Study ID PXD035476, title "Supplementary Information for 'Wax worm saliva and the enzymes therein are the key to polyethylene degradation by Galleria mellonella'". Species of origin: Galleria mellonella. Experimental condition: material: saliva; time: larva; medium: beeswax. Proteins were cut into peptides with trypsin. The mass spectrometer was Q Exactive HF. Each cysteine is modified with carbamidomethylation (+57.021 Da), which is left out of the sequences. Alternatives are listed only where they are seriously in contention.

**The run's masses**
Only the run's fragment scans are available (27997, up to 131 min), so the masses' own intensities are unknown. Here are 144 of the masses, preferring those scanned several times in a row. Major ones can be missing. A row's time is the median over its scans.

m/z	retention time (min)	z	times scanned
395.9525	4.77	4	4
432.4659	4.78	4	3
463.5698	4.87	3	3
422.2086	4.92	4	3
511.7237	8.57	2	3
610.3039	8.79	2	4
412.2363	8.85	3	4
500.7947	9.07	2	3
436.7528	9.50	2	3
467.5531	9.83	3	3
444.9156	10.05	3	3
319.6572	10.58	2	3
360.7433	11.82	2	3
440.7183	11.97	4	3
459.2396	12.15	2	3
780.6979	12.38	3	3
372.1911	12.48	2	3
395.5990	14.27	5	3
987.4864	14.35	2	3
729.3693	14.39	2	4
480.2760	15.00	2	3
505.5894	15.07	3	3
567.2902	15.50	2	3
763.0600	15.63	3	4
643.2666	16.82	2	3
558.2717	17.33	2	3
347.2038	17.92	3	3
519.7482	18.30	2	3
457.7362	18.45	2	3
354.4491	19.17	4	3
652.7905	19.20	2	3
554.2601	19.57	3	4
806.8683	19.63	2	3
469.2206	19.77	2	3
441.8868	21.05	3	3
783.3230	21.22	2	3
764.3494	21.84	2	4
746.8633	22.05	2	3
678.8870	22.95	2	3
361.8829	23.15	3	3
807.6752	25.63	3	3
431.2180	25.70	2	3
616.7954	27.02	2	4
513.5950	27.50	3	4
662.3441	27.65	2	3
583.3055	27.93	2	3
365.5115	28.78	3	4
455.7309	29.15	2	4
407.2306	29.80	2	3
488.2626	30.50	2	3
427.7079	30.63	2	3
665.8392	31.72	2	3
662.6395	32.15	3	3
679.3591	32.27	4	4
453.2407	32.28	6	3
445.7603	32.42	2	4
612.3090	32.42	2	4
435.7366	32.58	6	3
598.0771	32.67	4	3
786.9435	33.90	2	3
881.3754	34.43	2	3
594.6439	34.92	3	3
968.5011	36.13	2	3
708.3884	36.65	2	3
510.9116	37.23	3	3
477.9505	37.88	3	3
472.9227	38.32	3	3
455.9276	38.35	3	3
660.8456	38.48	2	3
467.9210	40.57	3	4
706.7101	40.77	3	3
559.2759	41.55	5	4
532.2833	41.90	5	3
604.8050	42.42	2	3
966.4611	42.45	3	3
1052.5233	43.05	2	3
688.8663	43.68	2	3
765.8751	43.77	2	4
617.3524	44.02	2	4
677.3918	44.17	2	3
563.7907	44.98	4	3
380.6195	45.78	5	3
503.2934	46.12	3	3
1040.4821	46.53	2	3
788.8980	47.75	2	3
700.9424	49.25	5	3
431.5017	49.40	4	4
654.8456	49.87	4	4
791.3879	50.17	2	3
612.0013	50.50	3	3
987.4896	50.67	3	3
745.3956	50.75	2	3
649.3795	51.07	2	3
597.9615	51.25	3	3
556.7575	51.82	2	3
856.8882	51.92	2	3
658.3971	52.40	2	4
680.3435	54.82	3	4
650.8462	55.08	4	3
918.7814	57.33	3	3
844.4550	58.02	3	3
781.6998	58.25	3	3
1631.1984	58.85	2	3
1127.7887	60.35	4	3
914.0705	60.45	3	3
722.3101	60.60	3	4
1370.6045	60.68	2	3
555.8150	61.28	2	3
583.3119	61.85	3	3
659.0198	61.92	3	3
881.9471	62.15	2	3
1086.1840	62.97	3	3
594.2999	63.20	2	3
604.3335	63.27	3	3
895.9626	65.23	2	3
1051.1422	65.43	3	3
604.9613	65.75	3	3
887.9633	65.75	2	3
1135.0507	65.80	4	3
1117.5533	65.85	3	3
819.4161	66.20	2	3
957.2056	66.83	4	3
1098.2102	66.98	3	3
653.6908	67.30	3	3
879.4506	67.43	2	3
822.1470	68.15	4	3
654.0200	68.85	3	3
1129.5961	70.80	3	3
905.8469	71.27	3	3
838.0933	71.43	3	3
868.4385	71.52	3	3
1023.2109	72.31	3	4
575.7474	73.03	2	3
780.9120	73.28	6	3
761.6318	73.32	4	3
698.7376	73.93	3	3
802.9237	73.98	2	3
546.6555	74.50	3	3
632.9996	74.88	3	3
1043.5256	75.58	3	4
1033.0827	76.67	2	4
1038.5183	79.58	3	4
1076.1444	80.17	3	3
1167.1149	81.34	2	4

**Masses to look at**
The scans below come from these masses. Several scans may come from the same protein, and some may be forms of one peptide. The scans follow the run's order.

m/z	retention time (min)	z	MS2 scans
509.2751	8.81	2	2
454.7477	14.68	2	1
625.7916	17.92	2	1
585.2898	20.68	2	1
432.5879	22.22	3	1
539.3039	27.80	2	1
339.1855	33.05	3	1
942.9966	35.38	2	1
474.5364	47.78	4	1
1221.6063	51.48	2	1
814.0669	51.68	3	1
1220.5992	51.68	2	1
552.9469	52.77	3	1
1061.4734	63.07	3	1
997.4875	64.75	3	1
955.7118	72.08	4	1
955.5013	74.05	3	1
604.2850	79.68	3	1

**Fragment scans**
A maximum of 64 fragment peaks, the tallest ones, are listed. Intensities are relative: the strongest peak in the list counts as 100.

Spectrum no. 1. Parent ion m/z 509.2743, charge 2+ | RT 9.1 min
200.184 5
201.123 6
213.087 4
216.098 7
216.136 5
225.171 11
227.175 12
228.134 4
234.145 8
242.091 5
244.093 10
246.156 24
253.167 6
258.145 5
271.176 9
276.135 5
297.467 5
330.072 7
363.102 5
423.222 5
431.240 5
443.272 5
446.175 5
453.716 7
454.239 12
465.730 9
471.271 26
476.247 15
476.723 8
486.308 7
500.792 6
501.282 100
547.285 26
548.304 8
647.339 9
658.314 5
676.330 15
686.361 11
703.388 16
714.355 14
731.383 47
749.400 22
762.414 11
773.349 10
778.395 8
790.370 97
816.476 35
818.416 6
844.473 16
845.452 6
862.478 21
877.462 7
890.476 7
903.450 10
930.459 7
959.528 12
Candidate peptides:
  LINEATEAR via the M+1 peak (confident)
From: Glucosidase 2 subunit beta (LOC113518829, A0A6J1WUG5)
Explained peaks:
227.175 b2
246.156 y2
476.247 y4
547.285 y5
658.314 y6-H2O
676.330 y6
773.349 y7-NH3
790.370 y7
903.450 y8

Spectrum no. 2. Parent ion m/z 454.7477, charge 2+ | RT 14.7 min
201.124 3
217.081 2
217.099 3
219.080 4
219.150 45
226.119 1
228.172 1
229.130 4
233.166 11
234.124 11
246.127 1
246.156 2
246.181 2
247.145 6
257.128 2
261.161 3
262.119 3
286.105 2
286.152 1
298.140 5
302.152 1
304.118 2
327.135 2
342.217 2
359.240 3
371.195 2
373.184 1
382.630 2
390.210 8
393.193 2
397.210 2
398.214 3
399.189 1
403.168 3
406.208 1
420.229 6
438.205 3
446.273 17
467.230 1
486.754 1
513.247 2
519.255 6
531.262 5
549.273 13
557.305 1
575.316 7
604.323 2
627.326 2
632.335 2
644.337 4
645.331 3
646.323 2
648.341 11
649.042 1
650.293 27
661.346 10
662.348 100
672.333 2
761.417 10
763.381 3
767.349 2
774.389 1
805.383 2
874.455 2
Candidate peptides:
  FVSESLAR (confident)
From: Hydroxyacyl-coenzyme A dehydrogenase, mitochondrial (LOC113516008, A0A6J1WUQ0)
Explained peaks:
201.124 internal SL
217.081 internal SE
219.150 a2
246.156 y2
247.145 b2
342.217 y3-NH3
359.240 y3
446.273 y4
557.305 y5-H2O
575.316 y5
644.337 y6-H2O
645.331 b6-H2O
662.348 y6
761.417 y7

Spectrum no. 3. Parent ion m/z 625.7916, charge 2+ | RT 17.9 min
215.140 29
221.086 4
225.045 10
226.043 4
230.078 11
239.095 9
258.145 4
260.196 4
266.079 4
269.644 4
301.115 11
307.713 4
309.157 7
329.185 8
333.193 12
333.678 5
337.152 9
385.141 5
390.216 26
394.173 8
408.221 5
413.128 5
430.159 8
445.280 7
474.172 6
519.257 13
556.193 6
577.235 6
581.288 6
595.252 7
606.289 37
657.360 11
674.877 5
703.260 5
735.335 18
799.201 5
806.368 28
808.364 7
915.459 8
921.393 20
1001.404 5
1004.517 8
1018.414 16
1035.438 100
Candidate peptides:
  TINDAESEGWK via the M+1 peak (confident)
From: Uncharacterized protein LOC116413722 (LOC116413722, A0ABM3MYQ1)
Explained peaks:
215.140 b2
230.078 internal ND
301.115 internal NDA
329.185 b3
333.193 y2
390.216 y3
430.159 internal NDAE
519.257 y4
606.289 y5
735.335 y6
806.368 y7
921.393 y8
1018.414 y9-NH3
1035.438 y9

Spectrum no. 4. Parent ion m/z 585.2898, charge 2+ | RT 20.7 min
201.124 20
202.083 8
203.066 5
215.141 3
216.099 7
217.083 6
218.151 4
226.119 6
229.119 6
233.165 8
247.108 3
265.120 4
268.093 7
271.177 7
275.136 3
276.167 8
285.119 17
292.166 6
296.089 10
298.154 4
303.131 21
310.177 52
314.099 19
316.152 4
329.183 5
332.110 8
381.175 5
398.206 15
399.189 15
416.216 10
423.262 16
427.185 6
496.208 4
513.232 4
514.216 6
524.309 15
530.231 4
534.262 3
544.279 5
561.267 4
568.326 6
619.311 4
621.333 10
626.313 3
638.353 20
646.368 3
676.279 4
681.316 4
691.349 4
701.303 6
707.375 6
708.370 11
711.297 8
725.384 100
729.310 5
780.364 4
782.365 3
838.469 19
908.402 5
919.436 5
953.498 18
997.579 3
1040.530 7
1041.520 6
Candidate peptides:
  ESDLSNTLYK (confident)
From: Uncharacterized protein LOC116413722 (LOC116413722, A0ABM3MYQ1)
Explained peaks:
201.124 internal LS
202.083 internal SN
203.066 internal SD
215.141 internal TL
216.099 internal NT
217.083 b2
229.119 internal DL
285.119 internal SNT-H2O
292.166 y2-H2O
303.131 internal SNT
310.177 y2
314.099 b3-H2O
316.152 internal SDL
329.183 internal NTL
332.110 b3
416.216 internal LSNT
423.262 y3
427.185 b4-H2O
514.216 b5-H2O
524.309 y4
638.353 y5
707.375 y6-H2O
725.384 y6
729.310 b7-H2O
838.469 y7
953.498 y8
1040.530 y9

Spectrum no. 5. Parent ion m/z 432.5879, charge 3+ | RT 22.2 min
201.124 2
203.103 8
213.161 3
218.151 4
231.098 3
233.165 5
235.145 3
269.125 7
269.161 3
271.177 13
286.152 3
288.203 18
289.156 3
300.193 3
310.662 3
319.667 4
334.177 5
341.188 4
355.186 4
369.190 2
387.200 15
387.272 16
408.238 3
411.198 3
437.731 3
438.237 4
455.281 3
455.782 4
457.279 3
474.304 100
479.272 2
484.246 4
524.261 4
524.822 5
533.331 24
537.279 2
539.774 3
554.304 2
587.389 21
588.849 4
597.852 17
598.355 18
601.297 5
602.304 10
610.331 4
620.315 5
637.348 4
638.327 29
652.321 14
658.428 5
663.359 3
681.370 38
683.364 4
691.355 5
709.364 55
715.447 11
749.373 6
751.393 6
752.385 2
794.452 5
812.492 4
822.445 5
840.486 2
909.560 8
Candidate peptides:
  TERPPGALSVLR (confident)
From: Uncharacterized protein LOC116413722 (LOC116413722, A0ABM3MYQ1)
Explained peaks:
201.124 internal LS
203.103 a2
213.161 internal VL
231.098 b2
271.177 y2-NH3
286.152 internal ER
288.203 y2
300.193 internal LSV
310.662 b6-H2O++
319.667 b6++
355.186 b7++
369.190 b3-H2O
387.200 b3
387.272 y3
408.238 internal RPPG
455.281 y9++
457.279 y4-NH3
474.304 y4
524.822 y10-NH3++
533.331 y10++
587.389 y5
588.849 y11-H2O++
597.852 y11++
598.355 y11++ 13C
610.331 a6
620.315 b6-H2O
638.327 b6
658.428 y6
681.370 a7
691.355 b7-H2O
709.364 b7
715.447 y7
794.452 a8
822.445 b8
909.560 y9

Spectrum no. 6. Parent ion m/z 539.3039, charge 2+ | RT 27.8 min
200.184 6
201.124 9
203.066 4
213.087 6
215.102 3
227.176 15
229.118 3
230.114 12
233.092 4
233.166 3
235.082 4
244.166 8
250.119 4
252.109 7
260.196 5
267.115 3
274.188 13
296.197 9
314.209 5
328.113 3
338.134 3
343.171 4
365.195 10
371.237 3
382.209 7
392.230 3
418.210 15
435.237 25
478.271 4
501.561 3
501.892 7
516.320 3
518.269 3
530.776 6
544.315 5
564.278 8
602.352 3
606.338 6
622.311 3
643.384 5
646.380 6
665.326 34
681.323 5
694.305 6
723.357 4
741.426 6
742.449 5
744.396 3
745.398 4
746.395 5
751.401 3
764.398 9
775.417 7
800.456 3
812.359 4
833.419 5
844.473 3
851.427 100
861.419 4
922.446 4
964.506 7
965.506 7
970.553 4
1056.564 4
Candidate peptides:
  LLSVTEPYR (confident)
From: Glucosidase 2 subunit beta (LOC113518829, A0A6J1WUG5)
Explained peaks:
201.124 internal LS
227.176 b2
296.197 b3-H2O
314.209 b3
418.210 y3-NH3
435.237 y3
564.278 y4
665.326 y5
764.398 y6
833.419 y7-H2O
851.427 y7
964.506 y8
965.506 y8 13C

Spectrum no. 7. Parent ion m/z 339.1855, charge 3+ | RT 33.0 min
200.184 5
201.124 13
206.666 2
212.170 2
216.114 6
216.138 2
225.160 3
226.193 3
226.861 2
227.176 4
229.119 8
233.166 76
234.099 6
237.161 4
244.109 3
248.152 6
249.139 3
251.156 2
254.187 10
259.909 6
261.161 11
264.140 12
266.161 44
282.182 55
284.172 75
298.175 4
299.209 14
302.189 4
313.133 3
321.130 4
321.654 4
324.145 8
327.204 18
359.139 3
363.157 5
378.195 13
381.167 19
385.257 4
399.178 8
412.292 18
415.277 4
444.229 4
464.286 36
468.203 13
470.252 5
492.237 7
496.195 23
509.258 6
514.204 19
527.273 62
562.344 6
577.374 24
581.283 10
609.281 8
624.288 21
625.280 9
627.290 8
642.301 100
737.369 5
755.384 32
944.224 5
Candidate peptides:
  FILDGWHK (confident)
From: Hydroxyacyl-coenzyme A dehydrogenase, mitochondrial (LOC113516008, A0A6J1WUQ0)
Explained peaks:
201.124 internal LD-CO
216.114 internal GW-CO
227.176 internal IL
229.119 internal LD
233.166 a2
244.109 internal GW
261.161 b2
264.140 y4++
266.161 y2-H2O
284.172 y2
321.654 y5++
324.145 internal WH
359.139 internal DGW
378.195 y6++
381.167 internal GWH
470.252 y3
496.195 internal DGWH
527.273 y4
624.288 y5-H2O
625.280 y5-NH3
642.301 y5
737.369 y6-H2O
755.384 y6

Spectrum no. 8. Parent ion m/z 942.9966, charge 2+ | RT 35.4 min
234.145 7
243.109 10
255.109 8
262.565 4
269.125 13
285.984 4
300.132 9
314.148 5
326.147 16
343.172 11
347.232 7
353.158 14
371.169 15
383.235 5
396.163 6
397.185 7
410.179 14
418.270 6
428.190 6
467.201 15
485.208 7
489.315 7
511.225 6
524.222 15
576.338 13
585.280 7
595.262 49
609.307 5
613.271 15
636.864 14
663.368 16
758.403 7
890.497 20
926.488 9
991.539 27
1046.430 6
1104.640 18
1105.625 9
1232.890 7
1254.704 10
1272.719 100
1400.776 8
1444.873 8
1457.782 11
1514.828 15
Candidate peptides:
  GAGGGAGGGAPALTGGLSSAALSK (confident)
From: Heterogeneous nuclear ribonucleoprotein 27C isoform X1 (LOC113510851, A0ABM3MLV4)
Explained peaks:
234.145 y2
243.109 b4
300.132 b5
343.172 a6
347.232 y3
353.158 b6-H2O
371.169 b6
410.179 b7-H2O
418.270 y4
428.190 b7
467.201 b8-H2O
485.208 b8
524.222 b9-H2O
576.338 y6
585.280 a10
595.262 b10-H2O
613.271 b10
636.864 y14++
663.368 y7
890.497 y10
991.539 y11
1104.640 y12
1254.704 y14-H2O
1272.719 y14
1400.776 y16
1514.828 y18

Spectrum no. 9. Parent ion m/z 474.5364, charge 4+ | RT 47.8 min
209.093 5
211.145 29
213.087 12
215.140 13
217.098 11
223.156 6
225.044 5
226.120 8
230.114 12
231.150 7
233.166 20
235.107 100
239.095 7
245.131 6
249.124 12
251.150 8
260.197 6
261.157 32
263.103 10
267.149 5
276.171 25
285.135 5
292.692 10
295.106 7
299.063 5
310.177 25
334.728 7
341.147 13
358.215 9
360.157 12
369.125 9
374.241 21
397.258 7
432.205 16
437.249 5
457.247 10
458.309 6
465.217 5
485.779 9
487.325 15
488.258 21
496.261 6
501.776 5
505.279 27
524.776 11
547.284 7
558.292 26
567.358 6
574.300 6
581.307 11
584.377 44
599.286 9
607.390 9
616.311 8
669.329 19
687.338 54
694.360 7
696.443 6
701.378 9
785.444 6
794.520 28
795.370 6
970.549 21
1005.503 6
Candidate peptides:
  KFPDQPLFKPIPLLNK (confident)
From: Hydroxyacyl-coenzyme A dehydrogenase, mitochondrial (LOC113516008, A0A6J1WUQ0)
Explained peaks:
261.157 y2
276.171 b2
292.692 y5++
341.147 internal PDQ
358.215 internal PLF
360.157 internal FPD
374.241 y3
487.325 y4
584.377 y5
599.286 b5-NH3
616.311 b5
696.443 internal PLFKPI
794.520 y7

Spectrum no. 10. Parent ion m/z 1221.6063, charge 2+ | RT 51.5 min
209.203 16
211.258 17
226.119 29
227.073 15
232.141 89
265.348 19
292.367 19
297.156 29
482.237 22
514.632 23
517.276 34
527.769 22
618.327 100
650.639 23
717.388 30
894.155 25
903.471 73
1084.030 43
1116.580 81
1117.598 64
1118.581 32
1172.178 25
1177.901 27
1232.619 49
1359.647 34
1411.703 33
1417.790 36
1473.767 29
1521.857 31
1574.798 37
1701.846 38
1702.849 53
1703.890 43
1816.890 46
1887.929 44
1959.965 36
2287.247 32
Candidate peptides:
  AGAGPQAAN[Deamidated]GATLQDGGVWVTGLDGR via the M+2 peak (fairly confident)
  AGAGPQAANGATLQ[Deamidated]DGGVWVTGLDGR via the M+2 peak (doubtful)
From: Uncharacterized protein LOC116413722 (LOC116413722, A0ABM3MYQ1)
Explained peaks for the first candidate:
226.119 internal PQ
232.141 y2
297.156 internal PQA
482.237 b6
517.276 y5
618.327 y6
717.388 y7
903.471 y8
1084.030 y22-NH3++
1116.580 y11
1701.846 y17
1702.849 y17 13C
1816.890 y18
1887.929 y19

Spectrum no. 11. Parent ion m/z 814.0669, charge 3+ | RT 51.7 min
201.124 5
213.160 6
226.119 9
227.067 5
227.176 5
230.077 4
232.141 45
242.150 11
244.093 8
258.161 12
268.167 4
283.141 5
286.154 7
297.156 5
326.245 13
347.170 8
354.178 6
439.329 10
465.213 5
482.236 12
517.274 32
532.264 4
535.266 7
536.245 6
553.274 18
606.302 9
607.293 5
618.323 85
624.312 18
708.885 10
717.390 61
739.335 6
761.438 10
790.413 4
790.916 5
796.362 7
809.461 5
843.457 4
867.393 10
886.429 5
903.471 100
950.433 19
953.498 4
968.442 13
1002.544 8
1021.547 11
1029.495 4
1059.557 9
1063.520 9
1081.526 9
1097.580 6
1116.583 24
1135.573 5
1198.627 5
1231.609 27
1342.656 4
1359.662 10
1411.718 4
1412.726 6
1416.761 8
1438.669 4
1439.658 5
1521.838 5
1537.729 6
Candidate peptides:
  AGAGPQAAN[Deamidated]GATLQDGGVWVTGLDGR (confident)
From: Uncharacterized protein LOC116413722 (LOC116413722, A0ABM3MYQ1)
Explained peaks:
201.124 internal VT
226.119 internal PQ
230.077 internal DGG
232.141 y2
242.150 internal LQ
244.093 internal QD
258.161 internal VW-CO
283.141 internal GPQ
286.154 internal VW
297.156 internal PQA
347.170 y3
354.178 b5
465.213 b6-NH3
482.236 b6
517.274 y5
535.266 b7-H2O
536.245 b7-NH3
553.274 b7
606.302 b8-H2O
618.323 y6
624.312 b8
717.390 y7
739.335 b9
796.362 b10
867.393 b11
903.471 y8
950.433 b12-H2O
968.442 b12
1002.544 y9
1059.557 y10
1063.520 b13-H2O
1081.526 b13
1116.583 y11
1231.609 y12
1359.662 y13
1438.669 b17
1537.729 b18

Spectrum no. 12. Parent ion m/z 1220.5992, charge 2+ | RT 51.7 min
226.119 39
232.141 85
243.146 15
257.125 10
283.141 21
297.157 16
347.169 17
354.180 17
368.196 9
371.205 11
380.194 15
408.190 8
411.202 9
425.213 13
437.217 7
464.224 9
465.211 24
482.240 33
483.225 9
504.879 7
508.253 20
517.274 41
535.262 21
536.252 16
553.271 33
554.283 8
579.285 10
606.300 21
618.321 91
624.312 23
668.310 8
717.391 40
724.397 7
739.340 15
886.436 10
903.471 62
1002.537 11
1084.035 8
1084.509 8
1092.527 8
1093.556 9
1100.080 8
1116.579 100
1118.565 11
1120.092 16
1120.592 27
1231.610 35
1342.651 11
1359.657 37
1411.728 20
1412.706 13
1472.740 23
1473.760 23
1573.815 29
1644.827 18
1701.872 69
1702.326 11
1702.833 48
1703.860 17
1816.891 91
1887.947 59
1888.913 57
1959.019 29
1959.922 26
Same neutral mass as scan 11, in a different charge state and at about the same time. Shared peaks include that scan's y5, y6, y7, y8, y9, y11, y12 and y13.
Candidate peptides:
  AGAGPQAAN[Deamidated]GATLQDGGVWVTGLDGR (confident)
From: Uncharacterized protein LOC116413722 (LOC116413722, A0ABM3MYQ1)
Explained peaks:
226.119 internal PQ
232.141 y2
257.125 b4
283.141 internal GPQ
297.157 internal PQA
347.169 y3
354.180 b5
368.196 internal PQAA
464.224 b6-H2O
465.211 b6-NH3
482.240 b6
483.225 internal PQAAN[Deamidated]
517.274 y5
535.262 b7-H2O
536.252 b7-NH3
553.271 b7
606.300 b8-H2O
618.321 y6
624.312 b8
717.391 y7
739.340 b9
886.436 y8-NH3
903.471 y8
1002.537 y9
1084.035 y22-NH3++
1092.527 y22++
1116.579 y11
1231.610 y12
1342.651 y13-NH3
1359.657 y13
1472.740 y14
1573.815 y15
1644.827 y16
1701.872 y17
1816.891 y18
1887.947 y19

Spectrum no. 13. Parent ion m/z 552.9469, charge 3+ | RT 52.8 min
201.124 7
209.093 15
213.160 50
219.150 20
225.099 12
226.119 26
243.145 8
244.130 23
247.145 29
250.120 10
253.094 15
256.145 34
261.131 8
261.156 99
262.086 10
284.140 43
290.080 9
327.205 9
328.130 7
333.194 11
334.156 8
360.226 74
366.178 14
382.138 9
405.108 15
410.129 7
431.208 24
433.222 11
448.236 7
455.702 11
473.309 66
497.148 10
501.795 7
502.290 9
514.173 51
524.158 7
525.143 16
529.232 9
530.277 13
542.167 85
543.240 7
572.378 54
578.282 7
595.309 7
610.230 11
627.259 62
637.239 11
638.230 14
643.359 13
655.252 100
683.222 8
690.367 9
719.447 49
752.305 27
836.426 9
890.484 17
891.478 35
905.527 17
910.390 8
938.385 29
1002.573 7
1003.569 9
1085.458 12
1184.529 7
Candidate peptides:
  CEDHLPWFVLVNK (confident)
From: Uncharacterized protein LOC116413722 (LOC116413722, A0ABM3MYQ1)
Explained peaks:
213.160 internal VL
219.150 internal FV-CO
225.099 internal DH-CO
243.145 y2-H2O
244.130 y2-NH3
247.145 internal FV
253.094 internal DH
256.145 internal PW-CO
261.156 y2
262.086 a2
284.140 internal PW
290.080 b2
327.205 internal LVN
328.130 b5++
334.156 internal WF
360.226 y3
366.178 internal DHL
382.138 internal EDH
405.108 b3
431.208 internal PWF
433.222 internal WFV
473.309 y4
501.795 y8++
514.173 a4
524.158 b4-H2O
530.277 internal PWFV
542.167 b4
572.378 y5
627.259 a5
637.239 b5-H2O
643.359 internal PWFVL
655.252 b5
719.447 y6
752.305 b6
905.527 y7
910.390 a7
938.385 b7
1002.573 y8
1003.569 y8 13C
1085.458 b8
1184.529 b9

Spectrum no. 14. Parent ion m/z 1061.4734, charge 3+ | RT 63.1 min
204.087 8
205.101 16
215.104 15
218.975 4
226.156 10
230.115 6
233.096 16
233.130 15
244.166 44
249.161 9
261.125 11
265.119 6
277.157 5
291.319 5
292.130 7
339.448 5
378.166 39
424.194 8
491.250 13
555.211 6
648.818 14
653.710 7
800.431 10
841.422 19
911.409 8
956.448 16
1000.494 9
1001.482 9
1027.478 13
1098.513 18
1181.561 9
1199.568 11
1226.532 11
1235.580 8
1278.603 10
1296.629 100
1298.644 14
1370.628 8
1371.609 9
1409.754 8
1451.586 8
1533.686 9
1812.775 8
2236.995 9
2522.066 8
Candidate peptides: unidentified

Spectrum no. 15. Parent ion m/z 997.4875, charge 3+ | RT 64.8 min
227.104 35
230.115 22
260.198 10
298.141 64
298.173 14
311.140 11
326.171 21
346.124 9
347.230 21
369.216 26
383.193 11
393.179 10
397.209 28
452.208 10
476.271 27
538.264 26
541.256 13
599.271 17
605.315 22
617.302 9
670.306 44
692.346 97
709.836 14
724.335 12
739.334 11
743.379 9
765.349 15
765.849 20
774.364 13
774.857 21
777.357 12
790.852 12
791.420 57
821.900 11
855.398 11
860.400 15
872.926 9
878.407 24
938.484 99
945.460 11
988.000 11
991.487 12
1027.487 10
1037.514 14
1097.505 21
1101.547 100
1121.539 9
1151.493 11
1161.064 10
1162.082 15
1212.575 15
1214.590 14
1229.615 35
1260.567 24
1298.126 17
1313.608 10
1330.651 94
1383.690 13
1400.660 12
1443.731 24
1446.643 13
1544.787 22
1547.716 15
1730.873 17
Candidate peptides:
  APEVGSEPSKDYWTITQYFVSEESLK (confident)
From: Uncharacterized protein LOC116413722 (LOC116413722, A0ABM3MYQ1)
Explained peaks:
227.104 internal PE
230.115 internal TQ
260.198 y2
298.141 b3
311.140 internal YF
326.171 internal PEV
346.124 internal SEE
347.230 y3
369.216 a4
383.193 internal PEVG
393.179 internal TQY
397.209 b4
476.271 y4
538.264 internal QYFV
541.256 b6
599.271 internal PEVGSE
605.315 y5
670.306 b7
692.346 y6
765.349 b14-H2O++
765.849 b14-NH3++
774.364 b14++
777.357 internal PSKDYW
791.420 y7
821.900 b15-H2O++
938.484 y8
945.460 b17++
991.487 precursor-H2O+++
1097.505 b11
1101.547 y9
1161.064 y19++
1212.575 y10-NH3
1229.615 y10
1260.567 b12
1313.608 y11-NH3
1330.651 y11
1443.731 y12
1446.643 b13
1544.787 y13
1547.716 b14
1730.873 y14

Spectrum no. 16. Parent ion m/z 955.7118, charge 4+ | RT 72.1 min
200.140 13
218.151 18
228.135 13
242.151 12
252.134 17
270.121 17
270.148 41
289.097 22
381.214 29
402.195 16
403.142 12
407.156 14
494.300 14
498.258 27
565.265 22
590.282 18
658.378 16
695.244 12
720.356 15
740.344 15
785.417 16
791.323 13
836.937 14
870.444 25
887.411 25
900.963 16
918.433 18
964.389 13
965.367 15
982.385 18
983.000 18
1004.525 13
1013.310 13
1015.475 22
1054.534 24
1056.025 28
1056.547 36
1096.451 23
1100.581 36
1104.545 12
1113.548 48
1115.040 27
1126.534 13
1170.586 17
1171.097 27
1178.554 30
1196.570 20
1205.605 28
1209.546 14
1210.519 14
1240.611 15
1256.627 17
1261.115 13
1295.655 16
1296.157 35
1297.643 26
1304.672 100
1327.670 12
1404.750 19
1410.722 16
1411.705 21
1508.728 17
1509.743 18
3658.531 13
Candidate peptides: no reliable match

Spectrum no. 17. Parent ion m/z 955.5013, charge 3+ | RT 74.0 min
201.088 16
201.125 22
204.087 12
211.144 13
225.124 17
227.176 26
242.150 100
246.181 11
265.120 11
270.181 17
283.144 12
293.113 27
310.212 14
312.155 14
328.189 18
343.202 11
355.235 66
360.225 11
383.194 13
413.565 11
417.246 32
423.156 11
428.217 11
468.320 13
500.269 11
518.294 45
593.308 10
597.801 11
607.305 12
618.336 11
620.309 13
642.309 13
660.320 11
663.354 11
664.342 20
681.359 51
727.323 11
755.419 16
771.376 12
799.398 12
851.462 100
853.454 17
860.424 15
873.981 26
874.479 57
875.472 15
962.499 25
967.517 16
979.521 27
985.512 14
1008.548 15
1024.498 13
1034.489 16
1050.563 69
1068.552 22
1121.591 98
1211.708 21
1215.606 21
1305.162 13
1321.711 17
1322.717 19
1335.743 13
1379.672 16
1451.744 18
Candidate peptides:
  LQILSEAETGTSLAESIAAQGLYTGNVK (confident)
From: Cytochrome b-c1 complex subunit 2, mitochondrial isoform X1 (LOC113521172, A0A6J1X757)
Explained peaks:
201.088 internal EA
201.125 internal LS
225.124 b2-NH3
227.176 internal IL
242.150 b2
246.181 y2
265.120 internal YT
343.202 y3-NH3
355.235 b3
360.225 y3
417.246 y4
468.320 b4
518.294 y5
681.359 y6
851.462 y8
962.499 y9-NH3
967.517 b9-H2O
979.521 y9
985.512 b9
1050.563 y10
1121.591 y11
1321.711 y13
1322.717 y13 13C

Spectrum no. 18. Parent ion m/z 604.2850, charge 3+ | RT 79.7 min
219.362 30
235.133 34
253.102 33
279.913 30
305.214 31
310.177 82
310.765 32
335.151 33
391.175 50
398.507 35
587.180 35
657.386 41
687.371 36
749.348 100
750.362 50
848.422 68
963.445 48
Candidate peptides:
  FGWSDALADVEYFYK (fairly confident)
From: Uncharacterized protein LOC116413722 (LOC116413722, A0ABM3MYQ1)
Explained peaks:
310.177 y2
391.175 b3
749.348 y5
848.422 y6
963.445 y7

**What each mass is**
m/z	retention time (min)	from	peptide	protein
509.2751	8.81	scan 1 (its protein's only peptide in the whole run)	LINEATEAR via the M+1 peak	Glucosidase 2 subunit beta (A0A6J1WUG5) (rests on one peptide)
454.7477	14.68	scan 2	FVSESLAR	Hydroxyacyl-coenzyme A dehydrogenase, mitochondrial (A0A6J1WUQ0)
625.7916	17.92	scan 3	TINDAESEGWK via the M+1 peak	Uncharacterized protein LOC116413722 (A0ABM3MYQ1)
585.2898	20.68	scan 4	ESDLSNTLYK	Uncharacterized protein LOC116413722 (A0ABM3MYQ1)
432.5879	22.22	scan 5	TERPPGALSVLR	Uncharacterized protein LOC116413722 (A0ABM3MYQ1)
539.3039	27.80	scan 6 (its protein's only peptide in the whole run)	LLSVTEPYR	Glucosidase 2 subunit beta (A0A6J1WUG5) (rests on one peptide)
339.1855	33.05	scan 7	FILDGWHK	Hydroxyacyl-coenzyme A dehydrogenase, mitochondrial (A0A6J1WUQ0)
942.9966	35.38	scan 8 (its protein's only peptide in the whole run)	GAGGGAGGGAPALTGGLSSAALSK	Heterogeneous nuclear ribonucleoprotein 27C isoform X1 (A0ABM3MLV4) (rests on one peptide)
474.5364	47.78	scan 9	KFPDQPLFKPIPLLNK	Hydroxyacyl-coenzyme A dehydrogenase, mitochondrial (A0A6J1WUQ0)
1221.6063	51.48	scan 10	AGAGPQAAN[Deamidated]GATLQDGGVWVTGLDGR via the M+2 peak	Uncharacterized protein LOC116413722 (A0ABM3MYQ1)
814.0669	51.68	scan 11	AGAGPQAAN[Deamidated]GATLQDGGVWVTGLDGR	Uncharacterized protein LOC116413722 (A0ABM3MYQ1)
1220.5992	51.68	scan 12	AGAGPQAAN[Deamidated]GATLQDGGVWVTGLDGR	Uncharacterized protein LOC116413722 (A0ABM3MYQ1)
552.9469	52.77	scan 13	CEDHLPWFVLVNK	Uncharacterized protein LOC116413722 (A0ABM3MYQ1)
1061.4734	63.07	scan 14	unknown	-
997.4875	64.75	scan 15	APEVGSEPSKDYWTITQYFVSEESLK	Uncharacterized protein LOC116413722 (A0ABM3MYQ1)
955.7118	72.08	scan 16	unknown	-
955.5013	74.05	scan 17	LQILSEAETGTSLAESIAAQGLYTGNVK	Cytochrome b-c1 complex subunit 2, mitochondrial isoform X1 (A0A6J1X757)
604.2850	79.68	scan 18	FGWSDALADVEYFYK	Uncharacterized protein LOC116413722 (A0ABM3MYQ1)

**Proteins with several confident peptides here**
- Scans 1 and 6: 2 peptides of Glucosidase 2 subunit beta (LOC113518829, A0A6J1WUG5). These scans cover residues 364-372 and 488-496 of its 522 residues.
- Scans 2, 7 and 9: 3 peptides of Hydroxyacyl-coenzyme A dehydrogenase, mitochondrial (LOC113516008, A0A6J1WUQ0). These scans cover residues 86-93 and 266-289 of its 310 residues.
- Scans 3, 4, 5, 10, 11, 12, 13, 15 and 18: 7 peptides of Uncharacterized protein LOC116413722 (LOC116413722, A0ABM3MYQ1). These scans cover residues 26-40, 44-54, 56-67, 114-165, 173-182 and 204-216 of its 321 residues.